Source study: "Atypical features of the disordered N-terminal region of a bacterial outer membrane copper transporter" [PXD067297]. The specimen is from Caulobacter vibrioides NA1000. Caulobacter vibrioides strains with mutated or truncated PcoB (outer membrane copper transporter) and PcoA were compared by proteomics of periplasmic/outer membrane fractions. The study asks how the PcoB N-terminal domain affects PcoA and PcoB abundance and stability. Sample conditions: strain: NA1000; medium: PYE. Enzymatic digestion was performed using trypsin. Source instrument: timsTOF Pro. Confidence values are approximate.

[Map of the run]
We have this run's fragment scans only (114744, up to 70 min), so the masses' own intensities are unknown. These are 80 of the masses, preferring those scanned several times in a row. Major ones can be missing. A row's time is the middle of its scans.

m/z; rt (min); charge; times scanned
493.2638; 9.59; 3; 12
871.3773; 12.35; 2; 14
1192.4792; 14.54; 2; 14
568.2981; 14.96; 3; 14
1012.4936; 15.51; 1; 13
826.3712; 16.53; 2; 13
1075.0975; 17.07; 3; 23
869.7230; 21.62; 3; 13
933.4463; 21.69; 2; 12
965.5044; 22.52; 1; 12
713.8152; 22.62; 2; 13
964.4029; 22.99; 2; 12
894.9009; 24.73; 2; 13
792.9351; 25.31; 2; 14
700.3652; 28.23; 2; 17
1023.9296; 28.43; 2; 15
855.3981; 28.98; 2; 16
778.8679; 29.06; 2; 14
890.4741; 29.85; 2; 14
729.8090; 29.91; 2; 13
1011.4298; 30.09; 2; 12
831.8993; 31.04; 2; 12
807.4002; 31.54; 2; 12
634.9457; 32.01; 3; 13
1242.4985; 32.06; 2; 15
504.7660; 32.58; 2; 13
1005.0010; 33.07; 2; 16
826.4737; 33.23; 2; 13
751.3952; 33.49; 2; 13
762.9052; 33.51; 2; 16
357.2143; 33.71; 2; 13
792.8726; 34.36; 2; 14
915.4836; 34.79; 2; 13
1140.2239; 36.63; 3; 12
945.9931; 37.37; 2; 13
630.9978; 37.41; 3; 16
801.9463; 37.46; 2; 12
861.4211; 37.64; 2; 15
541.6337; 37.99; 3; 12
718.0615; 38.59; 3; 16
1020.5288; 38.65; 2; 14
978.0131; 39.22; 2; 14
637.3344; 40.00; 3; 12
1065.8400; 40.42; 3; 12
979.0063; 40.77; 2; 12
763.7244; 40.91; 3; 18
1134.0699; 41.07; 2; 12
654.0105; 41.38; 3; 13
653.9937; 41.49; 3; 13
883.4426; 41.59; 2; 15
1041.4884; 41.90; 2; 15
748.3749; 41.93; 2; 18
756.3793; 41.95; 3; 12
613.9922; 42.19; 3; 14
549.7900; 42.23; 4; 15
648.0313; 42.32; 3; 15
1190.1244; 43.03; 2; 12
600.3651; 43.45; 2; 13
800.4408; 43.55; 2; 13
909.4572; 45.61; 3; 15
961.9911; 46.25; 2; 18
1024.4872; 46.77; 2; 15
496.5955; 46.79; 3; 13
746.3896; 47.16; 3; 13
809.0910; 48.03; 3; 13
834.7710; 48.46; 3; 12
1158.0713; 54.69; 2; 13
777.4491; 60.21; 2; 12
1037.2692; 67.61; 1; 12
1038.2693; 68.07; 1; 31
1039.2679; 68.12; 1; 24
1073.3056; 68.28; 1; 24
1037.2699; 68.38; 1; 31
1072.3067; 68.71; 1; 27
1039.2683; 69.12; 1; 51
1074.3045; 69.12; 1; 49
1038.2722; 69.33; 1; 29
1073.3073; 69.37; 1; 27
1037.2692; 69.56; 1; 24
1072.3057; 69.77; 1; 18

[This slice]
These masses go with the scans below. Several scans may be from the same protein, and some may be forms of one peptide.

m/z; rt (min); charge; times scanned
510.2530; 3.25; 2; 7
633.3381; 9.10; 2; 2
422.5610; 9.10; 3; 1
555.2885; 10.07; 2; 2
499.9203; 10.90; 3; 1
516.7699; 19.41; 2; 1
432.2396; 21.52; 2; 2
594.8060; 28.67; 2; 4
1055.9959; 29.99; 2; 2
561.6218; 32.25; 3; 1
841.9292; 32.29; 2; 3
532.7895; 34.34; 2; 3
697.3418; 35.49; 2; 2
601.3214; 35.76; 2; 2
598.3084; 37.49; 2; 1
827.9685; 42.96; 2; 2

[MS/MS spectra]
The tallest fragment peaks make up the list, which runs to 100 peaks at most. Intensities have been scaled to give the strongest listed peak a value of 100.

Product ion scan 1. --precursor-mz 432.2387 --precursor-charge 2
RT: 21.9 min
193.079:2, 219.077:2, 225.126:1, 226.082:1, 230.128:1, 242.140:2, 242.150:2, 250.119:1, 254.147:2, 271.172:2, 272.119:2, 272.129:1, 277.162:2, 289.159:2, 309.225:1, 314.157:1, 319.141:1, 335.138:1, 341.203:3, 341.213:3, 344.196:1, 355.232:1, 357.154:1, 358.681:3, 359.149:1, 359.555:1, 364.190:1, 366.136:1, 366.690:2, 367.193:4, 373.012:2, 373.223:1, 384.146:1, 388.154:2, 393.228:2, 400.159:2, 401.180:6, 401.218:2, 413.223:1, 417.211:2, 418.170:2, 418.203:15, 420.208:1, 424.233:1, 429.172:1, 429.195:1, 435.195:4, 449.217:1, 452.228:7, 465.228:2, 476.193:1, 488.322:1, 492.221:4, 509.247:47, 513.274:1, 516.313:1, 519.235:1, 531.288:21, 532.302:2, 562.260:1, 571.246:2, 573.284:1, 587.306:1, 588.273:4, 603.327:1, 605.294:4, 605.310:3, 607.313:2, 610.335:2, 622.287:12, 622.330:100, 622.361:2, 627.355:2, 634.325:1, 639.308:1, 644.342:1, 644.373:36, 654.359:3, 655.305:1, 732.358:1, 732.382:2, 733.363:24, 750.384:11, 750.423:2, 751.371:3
Possible identities:
1. LQIGYNR (99%)
From: DNA translocase FtsK (ftsK, Q9A262)
Fragment matches: y2 at 289.159, y3 at 452.228, y4 at 509.247, y5 at 622.330, y6 at 750.384, b2 at 242.150, b3 at 355.232, y3-NH3 at 435.195, y4-NH3 at 492.221, y5-NH3 at 605.310, y6-NH3 at 733.363, b2-NH3 at 225.126

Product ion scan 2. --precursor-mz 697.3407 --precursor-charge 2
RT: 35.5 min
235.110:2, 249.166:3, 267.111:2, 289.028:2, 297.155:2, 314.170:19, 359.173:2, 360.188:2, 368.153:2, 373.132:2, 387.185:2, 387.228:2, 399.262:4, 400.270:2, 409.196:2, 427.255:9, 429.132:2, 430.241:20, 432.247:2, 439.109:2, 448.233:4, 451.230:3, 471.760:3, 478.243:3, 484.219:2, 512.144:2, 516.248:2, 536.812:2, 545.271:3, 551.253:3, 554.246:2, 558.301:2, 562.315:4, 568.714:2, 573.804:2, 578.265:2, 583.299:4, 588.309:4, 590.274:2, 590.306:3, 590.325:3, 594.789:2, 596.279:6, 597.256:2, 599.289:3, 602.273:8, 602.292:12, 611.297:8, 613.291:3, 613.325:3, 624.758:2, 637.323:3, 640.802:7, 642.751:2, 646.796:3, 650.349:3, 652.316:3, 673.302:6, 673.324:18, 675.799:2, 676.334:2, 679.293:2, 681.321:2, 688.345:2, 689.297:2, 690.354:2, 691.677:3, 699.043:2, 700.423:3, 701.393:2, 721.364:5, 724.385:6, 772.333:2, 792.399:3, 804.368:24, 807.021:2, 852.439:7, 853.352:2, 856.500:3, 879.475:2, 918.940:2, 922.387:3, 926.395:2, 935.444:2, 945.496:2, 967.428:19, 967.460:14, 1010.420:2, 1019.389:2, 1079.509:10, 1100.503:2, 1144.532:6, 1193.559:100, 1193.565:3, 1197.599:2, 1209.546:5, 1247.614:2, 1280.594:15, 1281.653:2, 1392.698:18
Possible identities:
1. AIELYMAGDPASR (95%)
From: L,D-transpeptidase LdtD (ldtD, A0A0H3C6Z6)
Fragment matches: y4 at 430.241, y5 at 545.271, y6 at 602.292, y7 at 673.324, y8 at 804.368, y9 at 967.428, y9++ at 484.219, y11 at 1209.546, b3 at 314.170, b4 at 427.255, b5 at 590.325, b6 at 721.364, b7 at 792.399, y11-H2O++ at 596.279, a4 at 399.262, p-H2O++ at 688.345
Probably mixed in: LSPEDQLYC[Carbamidomethyl]LR, charge 2, m/z 697.34; its peaks: y3 at 448.233, y4 at 611.297, y5 at 724.385, y6 at 852.439, y9 at 1193.565, y10 at 1280.594

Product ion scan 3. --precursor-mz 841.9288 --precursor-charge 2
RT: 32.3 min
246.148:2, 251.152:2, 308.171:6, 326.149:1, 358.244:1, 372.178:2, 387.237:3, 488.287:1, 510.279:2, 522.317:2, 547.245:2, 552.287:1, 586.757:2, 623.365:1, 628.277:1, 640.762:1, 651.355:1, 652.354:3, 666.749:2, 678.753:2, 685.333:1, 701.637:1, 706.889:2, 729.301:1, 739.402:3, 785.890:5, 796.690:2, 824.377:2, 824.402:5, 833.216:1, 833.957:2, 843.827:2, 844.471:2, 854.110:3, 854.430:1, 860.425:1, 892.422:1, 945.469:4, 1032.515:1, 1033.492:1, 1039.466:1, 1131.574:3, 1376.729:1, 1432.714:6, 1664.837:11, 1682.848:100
Possible identities:
1. LHGPFVSDGEVEAVAR (90%)
From: DNA translocase FtsK (ftsK, Q9A262)
Fragment matches: y9 at 945.469, y10 at 1032.515, y11 at 1131.574, y14 at 1432.714, b2 at 251.152, b3 at 308.171, b5 at 552.287, b6 at 651.355, b10 at 1039.466, b9-H2O at 892.422, a6 at 623.365, p at 1682.848

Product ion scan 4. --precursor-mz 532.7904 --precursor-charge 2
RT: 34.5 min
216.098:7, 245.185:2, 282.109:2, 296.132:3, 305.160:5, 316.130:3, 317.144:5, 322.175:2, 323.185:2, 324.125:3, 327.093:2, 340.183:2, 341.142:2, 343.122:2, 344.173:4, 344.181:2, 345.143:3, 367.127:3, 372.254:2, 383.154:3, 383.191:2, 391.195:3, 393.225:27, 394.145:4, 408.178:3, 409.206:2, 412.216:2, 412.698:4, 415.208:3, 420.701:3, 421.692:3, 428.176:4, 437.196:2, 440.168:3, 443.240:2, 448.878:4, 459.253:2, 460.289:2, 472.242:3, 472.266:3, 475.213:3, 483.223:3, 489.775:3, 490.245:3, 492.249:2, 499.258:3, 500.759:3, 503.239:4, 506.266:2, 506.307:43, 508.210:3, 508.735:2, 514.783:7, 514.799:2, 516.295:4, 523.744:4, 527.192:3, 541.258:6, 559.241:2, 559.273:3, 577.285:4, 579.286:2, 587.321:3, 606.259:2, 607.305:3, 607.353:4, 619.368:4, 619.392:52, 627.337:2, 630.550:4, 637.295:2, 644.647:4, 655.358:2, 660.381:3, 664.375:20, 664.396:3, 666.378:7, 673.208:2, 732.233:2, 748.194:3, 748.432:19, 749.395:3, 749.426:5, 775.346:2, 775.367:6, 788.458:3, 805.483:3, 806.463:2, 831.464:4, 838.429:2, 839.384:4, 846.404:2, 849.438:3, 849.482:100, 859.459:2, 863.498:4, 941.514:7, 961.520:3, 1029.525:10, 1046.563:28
Possible identities:
1. SQTEILAFR (99%)
From: DUF2975 domain-containing protein (CCNA_03390, A0A0H3CD54)
Fragment matches: y3 at 393.225, y4 at 506.307, y5 at 619.392, y6 at 748.432, y7 at 849.482, b2 at 216.098, b3 at 317.144, b5 at 559.273, y2-NH3 at 305.160, y7-H2O at 831.464, b4-H2O at 428.176, b5-H2O at 541.258, int TEI at 344.181, int QTEI at 472.242

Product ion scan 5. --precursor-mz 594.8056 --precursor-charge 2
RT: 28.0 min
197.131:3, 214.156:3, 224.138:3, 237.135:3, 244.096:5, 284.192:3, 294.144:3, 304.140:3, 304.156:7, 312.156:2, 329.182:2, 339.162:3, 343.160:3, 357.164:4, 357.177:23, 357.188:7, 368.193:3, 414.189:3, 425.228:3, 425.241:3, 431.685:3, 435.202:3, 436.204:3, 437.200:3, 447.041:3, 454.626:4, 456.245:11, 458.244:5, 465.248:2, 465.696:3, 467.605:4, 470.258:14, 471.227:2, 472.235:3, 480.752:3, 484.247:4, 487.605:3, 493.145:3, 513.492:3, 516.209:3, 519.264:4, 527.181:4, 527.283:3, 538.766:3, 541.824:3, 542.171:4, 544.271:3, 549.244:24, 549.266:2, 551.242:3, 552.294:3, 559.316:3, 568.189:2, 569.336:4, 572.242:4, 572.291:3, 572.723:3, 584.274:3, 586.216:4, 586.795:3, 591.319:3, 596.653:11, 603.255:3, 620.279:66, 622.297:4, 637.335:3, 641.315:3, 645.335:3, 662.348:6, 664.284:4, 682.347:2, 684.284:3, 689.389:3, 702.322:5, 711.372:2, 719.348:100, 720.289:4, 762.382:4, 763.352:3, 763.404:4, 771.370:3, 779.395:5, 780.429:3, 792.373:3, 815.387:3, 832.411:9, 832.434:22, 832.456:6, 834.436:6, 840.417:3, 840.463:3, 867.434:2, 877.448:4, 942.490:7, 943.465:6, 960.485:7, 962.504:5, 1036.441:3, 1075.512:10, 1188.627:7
Possible identities:
1. IDQIVANMER (99%)
From: L,D-transpeptidase LdtD (ldtD, A0A0H3C6Z6)
Fragment matches: y2 at 304.156, y3 at 435.202, y4 at 549.244, y5 at 620.279, y6 at 719.348, y7 at 832.434, y8 at 960.485, y8++ at 480.752, y9 at 1075.512, b3 at 357.177, b4 at 470.258, b5 at 569.336, y5-NH3 at 603.255, y6-NH3 at 702.322, y8-H2O at 942.490, y8-NH3 at 943.465, y8-NH3++ at 472.235, b3-H2O at 339.162, b5-NH3 at 552.294, b8-H2O at 867.434, a3 at 329.182, int DQIV at 456.245

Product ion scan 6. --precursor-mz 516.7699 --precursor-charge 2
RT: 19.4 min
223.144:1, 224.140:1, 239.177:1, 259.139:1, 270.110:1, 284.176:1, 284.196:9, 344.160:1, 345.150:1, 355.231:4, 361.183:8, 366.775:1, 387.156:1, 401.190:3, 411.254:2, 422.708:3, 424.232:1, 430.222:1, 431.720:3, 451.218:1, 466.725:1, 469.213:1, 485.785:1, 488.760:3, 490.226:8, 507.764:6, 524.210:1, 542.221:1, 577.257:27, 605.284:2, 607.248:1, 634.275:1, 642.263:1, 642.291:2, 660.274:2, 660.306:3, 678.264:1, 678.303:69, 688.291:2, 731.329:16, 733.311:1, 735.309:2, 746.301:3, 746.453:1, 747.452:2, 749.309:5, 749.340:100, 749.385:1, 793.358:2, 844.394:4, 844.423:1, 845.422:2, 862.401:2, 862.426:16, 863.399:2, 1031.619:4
Possible identities:
1. GLIATSEGER (99%)
From: Outer membrane protein oprM (CCNA_03299, A0A0H3CB93)
Fragment matches: y3 at 361.183, y4 at 490.226, y5 at 577.257, y6 at 678.303, y7 at 749.340, y8 at 862.426, y8++ at 431.720, b3 at 284.196, b4 at 355.231, y3-NH3 at 344.160, y7-H2O at 731.329, y8-H2O at 844.423, y8-H2O++ at 422.708, p-H2O++ at 507.764

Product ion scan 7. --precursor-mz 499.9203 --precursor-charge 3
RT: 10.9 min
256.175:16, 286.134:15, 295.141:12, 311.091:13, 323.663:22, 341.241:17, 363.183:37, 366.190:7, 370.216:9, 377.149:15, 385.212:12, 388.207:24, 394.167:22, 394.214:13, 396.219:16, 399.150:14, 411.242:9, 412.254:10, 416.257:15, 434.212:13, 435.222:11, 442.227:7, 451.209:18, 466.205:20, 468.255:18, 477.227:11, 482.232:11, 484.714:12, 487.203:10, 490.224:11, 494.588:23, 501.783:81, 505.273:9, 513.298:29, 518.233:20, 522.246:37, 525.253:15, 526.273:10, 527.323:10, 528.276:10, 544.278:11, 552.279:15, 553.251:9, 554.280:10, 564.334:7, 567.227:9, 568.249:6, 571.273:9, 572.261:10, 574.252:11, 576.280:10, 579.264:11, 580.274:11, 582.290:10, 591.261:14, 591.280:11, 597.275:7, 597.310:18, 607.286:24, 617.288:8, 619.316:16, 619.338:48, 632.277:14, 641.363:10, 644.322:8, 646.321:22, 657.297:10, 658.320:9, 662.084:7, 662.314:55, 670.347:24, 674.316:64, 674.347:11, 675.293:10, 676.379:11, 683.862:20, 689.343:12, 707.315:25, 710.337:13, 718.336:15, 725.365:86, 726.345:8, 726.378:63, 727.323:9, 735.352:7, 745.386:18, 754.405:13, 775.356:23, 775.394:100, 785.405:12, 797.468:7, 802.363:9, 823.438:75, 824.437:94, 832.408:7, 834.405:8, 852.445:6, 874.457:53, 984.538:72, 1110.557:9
Possible identities:
1. MEKEGVVGAANHAGK (99%)
From: DNA translocase FtsK (ftsK, Q9A262)
Fragment matches: y5 at 526.273, y6 at 597.310, y8 at 725.365, y8++ at 363.183, y9 at 824.437, y13++ at 619.338, y14++ at 683.862, b4 at 518.233, b6 at 674.316, y6-NH3 at 580.274, b6-NH3 at 657.297, b9-H2O++ at 442.227, a6 at 646.321

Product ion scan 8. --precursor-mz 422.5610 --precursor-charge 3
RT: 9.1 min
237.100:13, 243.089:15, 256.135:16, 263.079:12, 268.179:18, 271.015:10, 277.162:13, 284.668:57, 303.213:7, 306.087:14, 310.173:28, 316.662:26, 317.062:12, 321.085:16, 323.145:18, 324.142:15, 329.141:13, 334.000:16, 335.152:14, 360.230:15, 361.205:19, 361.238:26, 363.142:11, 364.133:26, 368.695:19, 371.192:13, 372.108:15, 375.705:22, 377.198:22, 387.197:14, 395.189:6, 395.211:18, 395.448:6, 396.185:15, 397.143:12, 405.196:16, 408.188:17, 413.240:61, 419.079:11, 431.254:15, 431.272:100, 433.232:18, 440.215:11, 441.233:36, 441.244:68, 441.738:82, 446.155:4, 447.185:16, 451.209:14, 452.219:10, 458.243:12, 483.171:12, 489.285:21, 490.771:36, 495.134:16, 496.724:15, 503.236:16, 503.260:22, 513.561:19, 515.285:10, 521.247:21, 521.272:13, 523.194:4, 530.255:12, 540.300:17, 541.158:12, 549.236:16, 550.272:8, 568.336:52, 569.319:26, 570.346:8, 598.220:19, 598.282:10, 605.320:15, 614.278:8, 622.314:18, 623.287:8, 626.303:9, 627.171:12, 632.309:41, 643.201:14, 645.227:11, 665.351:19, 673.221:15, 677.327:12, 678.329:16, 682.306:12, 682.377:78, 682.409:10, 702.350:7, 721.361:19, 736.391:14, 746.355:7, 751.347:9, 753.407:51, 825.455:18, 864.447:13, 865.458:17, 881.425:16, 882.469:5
Possible identities:
1. EGVVGAANHAGKR (99%)
From: DNA translocase FtsK (ftsK, Q9A262)
Fragment matches: y2 at 303.213, y3 at 360.230, y4 at 431.272, y5 at 568.336, y5++ at 284.668, y6 at 682.377, y7 at 753.407, y9++ at 441.233, y10++ at 490.771, y11++ at 540.300, y6-NH3 at 665.351, y7-NH3 at 736.391, y7-NH3++ at 368.695, y9-NH3 at 864.447, int ANH at 323.145

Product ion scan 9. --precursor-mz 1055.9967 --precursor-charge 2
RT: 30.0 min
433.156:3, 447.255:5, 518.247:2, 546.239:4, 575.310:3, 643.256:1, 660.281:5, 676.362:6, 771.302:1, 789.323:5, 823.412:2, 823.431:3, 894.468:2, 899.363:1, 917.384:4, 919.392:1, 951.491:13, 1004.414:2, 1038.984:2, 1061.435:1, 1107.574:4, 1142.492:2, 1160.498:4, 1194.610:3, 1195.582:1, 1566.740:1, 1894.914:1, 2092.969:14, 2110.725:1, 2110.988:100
Possible identities:
1. TDTDINEQSGVGAFTQGGVSK (99%)
From: Outer membrane protein oprM (CCNA_03299, A0A0H3CB93)
Fragment matches: y5 at 447.255, y6 at 575.310, y7 at 676.362, y8 at 823.431, y9 at 894.468, y10 at 951.491, y12 at 1107.574, y13 at 1194.610, y19 at 1894.914, b4 at 433.156, b5 at 546.239, b6 at 660.281, b7 at 789.323, b8 at 917.384, b9 at 1004.414, b10 at 1061.435, b11 at 1160.498, b6-NH3 at 643.256, b8-H2O at 899.363, b11-H2O at 1142.492, a5 at 518.247, p at 2110.988

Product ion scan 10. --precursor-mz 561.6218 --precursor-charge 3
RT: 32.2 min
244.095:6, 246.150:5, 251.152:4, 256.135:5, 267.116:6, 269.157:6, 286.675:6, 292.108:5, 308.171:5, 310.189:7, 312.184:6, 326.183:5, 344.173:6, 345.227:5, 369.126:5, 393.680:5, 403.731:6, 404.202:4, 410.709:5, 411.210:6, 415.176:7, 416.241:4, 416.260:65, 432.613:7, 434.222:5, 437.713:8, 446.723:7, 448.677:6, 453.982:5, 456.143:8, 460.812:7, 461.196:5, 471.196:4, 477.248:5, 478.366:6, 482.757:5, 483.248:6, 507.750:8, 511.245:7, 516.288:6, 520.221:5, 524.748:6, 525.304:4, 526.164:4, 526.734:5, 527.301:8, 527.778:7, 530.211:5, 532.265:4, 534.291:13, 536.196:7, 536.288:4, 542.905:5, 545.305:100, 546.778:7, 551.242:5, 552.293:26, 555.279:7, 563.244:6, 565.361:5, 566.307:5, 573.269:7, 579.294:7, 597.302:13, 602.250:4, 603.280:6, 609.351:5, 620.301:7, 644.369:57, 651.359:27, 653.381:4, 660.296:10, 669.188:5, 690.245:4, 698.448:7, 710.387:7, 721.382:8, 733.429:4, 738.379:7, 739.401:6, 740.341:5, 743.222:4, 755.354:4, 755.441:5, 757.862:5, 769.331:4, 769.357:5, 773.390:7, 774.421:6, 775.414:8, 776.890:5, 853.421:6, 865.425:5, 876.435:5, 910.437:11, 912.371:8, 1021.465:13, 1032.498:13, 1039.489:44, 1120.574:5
The same neutral mass as scan 3, in a different charge state and at about the same time. Recurring here: scan 3's b2, b3, b5, b6, b10 and y10.
Possible identities:
1. LHGPFVSDGEVEAVAR (99%)
From: DNA translocase FtsK (ftsK, Q9A262)
Fragment matches: y3 at 345.227, y4 at 416.260, y5 at 545.305, y6 at 644.369, y10 at 1032.498, b2 at 251.152, b3 at 308.171, b5 at 552.293, b6 at 651.359, b6++ at 326.183, b7 at 738.379, b8 at 853.421, b9 at 910.437, b10 at 1039.489, y5-H2O at 527.301, y10-H2O++ at 507.750, b5-H2O at 534.291, b9-H2O++ at 446.723, b10-H2O at 1021.465, b10-H2O++ at 511.245, int PFVSDG at 603.280

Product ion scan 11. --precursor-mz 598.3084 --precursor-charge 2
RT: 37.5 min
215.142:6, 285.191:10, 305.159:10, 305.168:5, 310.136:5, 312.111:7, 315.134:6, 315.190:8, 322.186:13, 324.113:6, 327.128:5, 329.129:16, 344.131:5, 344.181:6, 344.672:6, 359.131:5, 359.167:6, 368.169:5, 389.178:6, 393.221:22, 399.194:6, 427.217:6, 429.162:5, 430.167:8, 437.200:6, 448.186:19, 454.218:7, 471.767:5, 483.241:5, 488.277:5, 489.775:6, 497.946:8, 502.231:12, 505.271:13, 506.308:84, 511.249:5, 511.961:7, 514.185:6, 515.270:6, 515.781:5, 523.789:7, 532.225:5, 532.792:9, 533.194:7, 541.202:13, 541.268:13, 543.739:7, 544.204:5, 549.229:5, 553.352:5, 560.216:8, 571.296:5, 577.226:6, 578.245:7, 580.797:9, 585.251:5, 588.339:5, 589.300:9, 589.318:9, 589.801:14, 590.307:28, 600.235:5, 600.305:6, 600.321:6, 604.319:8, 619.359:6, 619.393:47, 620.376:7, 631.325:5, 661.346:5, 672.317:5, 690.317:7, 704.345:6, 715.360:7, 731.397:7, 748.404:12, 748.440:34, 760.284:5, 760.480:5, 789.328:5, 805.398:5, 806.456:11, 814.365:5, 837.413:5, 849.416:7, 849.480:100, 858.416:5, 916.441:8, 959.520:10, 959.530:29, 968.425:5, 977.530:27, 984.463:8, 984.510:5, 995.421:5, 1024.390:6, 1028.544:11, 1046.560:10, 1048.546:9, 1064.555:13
Relative to scan 4, this peptide measures about 131.04 Da heavier. The peaks in common include that scan's y3, y4, y5, y6 and y7. Shifted by that mass: that scan's b3 to 448.186 (b4 here), b5 to 690.317 (b6 here).
Possible identities:
1. MSQTEILAFR (99%)
From: DUF2975 domain-containing protein (CCNA_03390, A0A0H3CD54)
Fragment matches: y2 at 322.186, y3 at 393.221, y4 at 506.308, y5 at 619.393, y6 at 748.440, y7 at 849.480, y8 at 977.530, y9 at 1064.555, y9++ at 532.792, b4 at 448.186, b5 at 577.226, b6 at 690.317, y2-NH3 at 305.159, y6-NH3 at 731.397, y8-H2O at 959.530, y9-H2O at 1046.560, y9-H2O++ at 523.789, b3-H2O at 329.129, b4-H2O at 430.167, a5 at 549.229, p-H2O++ at 589.300, p-NH3++ at 589.801, int TEI at 344.181

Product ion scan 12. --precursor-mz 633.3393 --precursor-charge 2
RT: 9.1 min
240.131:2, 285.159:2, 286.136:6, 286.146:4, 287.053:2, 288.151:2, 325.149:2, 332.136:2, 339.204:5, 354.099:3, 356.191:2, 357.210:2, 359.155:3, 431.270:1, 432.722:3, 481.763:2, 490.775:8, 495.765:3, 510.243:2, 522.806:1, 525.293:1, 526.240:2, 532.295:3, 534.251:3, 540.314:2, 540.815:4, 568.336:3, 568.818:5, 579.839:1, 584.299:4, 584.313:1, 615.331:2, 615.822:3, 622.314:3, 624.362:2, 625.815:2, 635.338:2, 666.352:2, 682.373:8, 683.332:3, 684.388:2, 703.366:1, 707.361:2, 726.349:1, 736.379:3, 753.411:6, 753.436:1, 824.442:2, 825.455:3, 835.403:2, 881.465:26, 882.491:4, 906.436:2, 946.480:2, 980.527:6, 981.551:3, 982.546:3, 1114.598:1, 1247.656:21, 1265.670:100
Same neutral mass as scan 8, at another charge and at about the same time. Recurring here: scan 8's y4, y5, y6, y7 and y10++.
Possible identities:
1. EGVVGAANHAGKR (99%)
From: DNA translocase FtsK (ftsK, Q9A262)
Fragment matches: y4 at 431.270, y5 at 568.336, y6 at 682.373, y7 at 753.411, y8 at 824.442, y9 at 881.465, y10 at 980.527, y10++ at 490.775, y11++ at 540.314, y12++ at 568.818, b3 at 286.136, b7 at 584.299, b9 at 835.403, b10 at 906.436, y7-NH3 at 736.379, y9-NH3++ at 432.722, p at 1265.670

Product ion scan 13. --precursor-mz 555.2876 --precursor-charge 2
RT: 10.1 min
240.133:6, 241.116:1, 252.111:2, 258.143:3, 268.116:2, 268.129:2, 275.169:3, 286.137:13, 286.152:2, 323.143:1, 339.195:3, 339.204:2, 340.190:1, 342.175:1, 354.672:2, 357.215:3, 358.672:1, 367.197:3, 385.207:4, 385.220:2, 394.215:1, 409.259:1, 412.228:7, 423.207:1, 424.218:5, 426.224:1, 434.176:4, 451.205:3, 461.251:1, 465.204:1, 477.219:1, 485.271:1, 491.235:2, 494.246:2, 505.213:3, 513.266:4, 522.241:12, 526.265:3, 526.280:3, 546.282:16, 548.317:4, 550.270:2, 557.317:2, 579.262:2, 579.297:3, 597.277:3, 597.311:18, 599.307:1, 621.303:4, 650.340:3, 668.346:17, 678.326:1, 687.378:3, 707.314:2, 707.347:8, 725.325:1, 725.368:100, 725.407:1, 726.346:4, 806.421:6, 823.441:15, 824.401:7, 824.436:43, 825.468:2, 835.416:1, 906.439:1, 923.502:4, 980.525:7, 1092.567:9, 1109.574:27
Relative to scan 8, this peptide measures about 156.10 Da lighter. Shifted by that mass: scan 8's y4 to 275.169 (y3 here), y5 to 412.228 (y4 here), y7 to 597.311 (y6 here).
Possible identities:
1. EGVVGAANHAGK (99%)
From: DNA translocase FtsK (ftsK, Q9A262)
Fragment matches: y3 at 275.169, y4 at 412.228, y6 at 597.311, y7 at 668.346, y8 at 725.368, y9 at 824.436, y10 at 923.502, y11 at 980.525, b3 at 286.137, b4 at 385.207, b6 at 513.266, b10 at 906.439, y8-NH3++ at 354.672, b3-H2O at 268.129, b4-H2O at 367.197, b5-H2O at 424.218, a3 at 258.143, a4 at 357.215, a6 at 485.271, p-H2O++ at 546.282, p at 1109.574, int NH at 252.111, int ANH at 323.143

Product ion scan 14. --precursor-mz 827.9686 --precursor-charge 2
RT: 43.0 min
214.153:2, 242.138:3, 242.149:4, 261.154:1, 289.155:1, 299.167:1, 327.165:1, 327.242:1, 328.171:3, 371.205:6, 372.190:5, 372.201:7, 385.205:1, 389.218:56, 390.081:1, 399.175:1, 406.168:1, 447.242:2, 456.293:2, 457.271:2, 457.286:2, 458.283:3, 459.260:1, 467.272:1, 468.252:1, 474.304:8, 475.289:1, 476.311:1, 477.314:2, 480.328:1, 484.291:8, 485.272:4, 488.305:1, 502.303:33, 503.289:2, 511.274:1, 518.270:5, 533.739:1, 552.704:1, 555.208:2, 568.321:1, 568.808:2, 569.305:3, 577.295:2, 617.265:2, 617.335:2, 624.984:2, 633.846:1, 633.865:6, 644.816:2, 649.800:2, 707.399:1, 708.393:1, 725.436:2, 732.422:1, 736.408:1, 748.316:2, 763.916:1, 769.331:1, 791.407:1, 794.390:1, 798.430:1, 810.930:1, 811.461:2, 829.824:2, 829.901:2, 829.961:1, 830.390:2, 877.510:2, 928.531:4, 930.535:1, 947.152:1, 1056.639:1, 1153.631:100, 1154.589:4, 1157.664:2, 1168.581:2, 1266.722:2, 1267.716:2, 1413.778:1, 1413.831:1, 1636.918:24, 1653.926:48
Possible identities:
1. QIFIPQTPLVGSAQR (90%)
From: Outer membrane protein oprM (CCNA_03299, A0A0H3CB93)
Fragment matches: y5 at 518.270, y6 at 617.335, y9 at 928.531, y11 at 1153.631, y12 at 1266.722, y12++ at 633.865, y13 at 1413.778, y13++ at 707.399, b2 at 242.149, b3 at 389.218, b4 at 502.303, y11-H2O++ at 568.321, y11-NH3++ at 568.808, b3-H2O at 371.205, b3-NH3 at 372.190, b4-H2O at 484.291, b4-NH3 at 485.272, a2 at 214.153, int PQT at 327.165, y12 isotope at 1267.716

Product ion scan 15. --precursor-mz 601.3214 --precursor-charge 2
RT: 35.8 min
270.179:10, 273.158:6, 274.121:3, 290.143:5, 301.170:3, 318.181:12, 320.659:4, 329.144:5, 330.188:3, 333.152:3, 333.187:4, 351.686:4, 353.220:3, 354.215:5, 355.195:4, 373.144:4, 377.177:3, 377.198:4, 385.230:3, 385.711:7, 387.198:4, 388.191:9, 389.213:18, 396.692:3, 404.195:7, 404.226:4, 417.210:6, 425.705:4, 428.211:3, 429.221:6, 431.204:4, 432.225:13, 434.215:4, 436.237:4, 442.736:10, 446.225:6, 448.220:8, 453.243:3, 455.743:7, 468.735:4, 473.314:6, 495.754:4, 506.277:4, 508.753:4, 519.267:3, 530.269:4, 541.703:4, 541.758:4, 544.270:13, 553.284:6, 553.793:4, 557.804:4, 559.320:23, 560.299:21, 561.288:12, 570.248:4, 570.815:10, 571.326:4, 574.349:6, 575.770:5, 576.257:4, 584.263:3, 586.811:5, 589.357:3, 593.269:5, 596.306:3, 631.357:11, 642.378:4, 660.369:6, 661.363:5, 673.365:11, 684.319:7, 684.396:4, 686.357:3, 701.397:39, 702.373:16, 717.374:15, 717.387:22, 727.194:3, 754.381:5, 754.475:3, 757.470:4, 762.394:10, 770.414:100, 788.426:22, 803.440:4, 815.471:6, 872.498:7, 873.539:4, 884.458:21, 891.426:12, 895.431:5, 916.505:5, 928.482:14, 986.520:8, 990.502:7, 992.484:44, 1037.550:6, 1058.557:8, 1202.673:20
Possible identities:
1. FGLNPNGIVDR (99%)
From: L,D-transpeptidase LdtD (ldtD, A0A0H3C6Z6)
Fragment matches: y2 at 290.143, y3 at 389.213, y5 at 559.320, y6 at 673.365, y7 at 770.414, y7++ at 385.711, y8 at 884.458, y8++ at 442.736, b3 at 318.181, b4 at 432.225, y7-NH3++ at 377.198, y8-NH3++ at 434.215, y10-NH3++ at 519.267, int GIV at 270.179, int PNGIVD at 596.306

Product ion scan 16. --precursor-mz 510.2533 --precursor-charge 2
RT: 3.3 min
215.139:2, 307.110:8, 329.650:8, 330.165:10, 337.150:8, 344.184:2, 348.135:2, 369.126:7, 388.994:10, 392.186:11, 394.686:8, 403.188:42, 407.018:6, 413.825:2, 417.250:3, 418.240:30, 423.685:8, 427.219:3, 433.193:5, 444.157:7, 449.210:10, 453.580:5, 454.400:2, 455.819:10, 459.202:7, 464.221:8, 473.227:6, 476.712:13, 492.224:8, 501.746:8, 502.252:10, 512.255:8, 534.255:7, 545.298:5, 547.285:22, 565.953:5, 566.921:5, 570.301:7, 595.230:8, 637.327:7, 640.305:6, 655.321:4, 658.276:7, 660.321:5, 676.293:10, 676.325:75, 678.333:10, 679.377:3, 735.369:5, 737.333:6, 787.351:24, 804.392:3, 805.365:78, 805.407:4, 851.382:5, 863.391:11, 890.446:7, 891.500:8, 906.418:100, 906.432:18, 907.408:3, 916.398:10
Possible identities: no confident match

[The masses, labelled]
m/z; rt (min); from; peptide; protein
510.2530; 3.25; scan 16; unknown; -
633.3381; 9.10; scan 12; EGVVGAANHAGKR; ftsK
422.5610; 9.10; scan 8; EGVVGAANHAGKR; ftsK
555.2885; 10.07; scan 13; EGVVGAANHAGK; ftsK
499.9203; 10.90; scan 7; MEKEGVVGAANHAGK; ftsK
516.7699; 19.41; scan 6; GLIATSEGER; Outer membrane protein oprM (A0A0H3CB93)
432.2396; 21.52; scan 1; LQIGYNR; ftsK
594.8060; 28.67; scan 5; IDQIVANMER; ldtD
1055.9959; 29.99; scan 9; TDTDINEQSGVGAFTQGGVSK; Outer membrane protein oprM (A0A0H3CB93)
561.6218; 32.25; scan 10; LHGPFVSDGEVEAVAR; ftsK
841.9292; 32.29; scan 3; LHGPFVSDGEVEAVAR; ftsK
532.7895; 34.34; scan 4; SQTEILAFR; DUF2975 domain-containing protein (A0A0H3CD54)
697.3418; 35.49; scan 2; AIELYMAGDPASR; ldtD
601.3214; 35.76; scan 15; FGLNPNGIVDR; ldtD
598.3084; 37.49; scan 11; MSQTEILAFR; DUF2975 domain-containing protein (A0A0H3CD54)
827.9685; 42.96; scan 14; QIFIPQTPLVGSAQR; Outer membrane protein oprM (A0A0H3CB93)

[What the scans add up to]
- Scans 1, 3, 7, 8, 10, 12 and 13: 5 peptides of DNA translocase FtsK (ftsK, Q9A262). These scans cover residues 703-718, 780-786 and 794-809 of its 819 residues.
- Scans 2, 5 and 15: 3 peptides of L,D-transpeptidase LdtD (ldtD, A0A0H3C6Z6). These scans cover residues 90-102, 244-254 and 268-277 of its 502 residues.
- Scans 4 and 11: 2 peptides of DUF2975 domain-containing protein (CCNA_03390, A0A0H3CD54). These scans cover residues 1-10 of its 166 residues.
- Scans 6, 9 and 14: 3 peptides of Outer membrane protein oprM (CCNA_03299, A0A0H3CB93). These scans cover residues 114-149 and 234-243 of its 503 residues.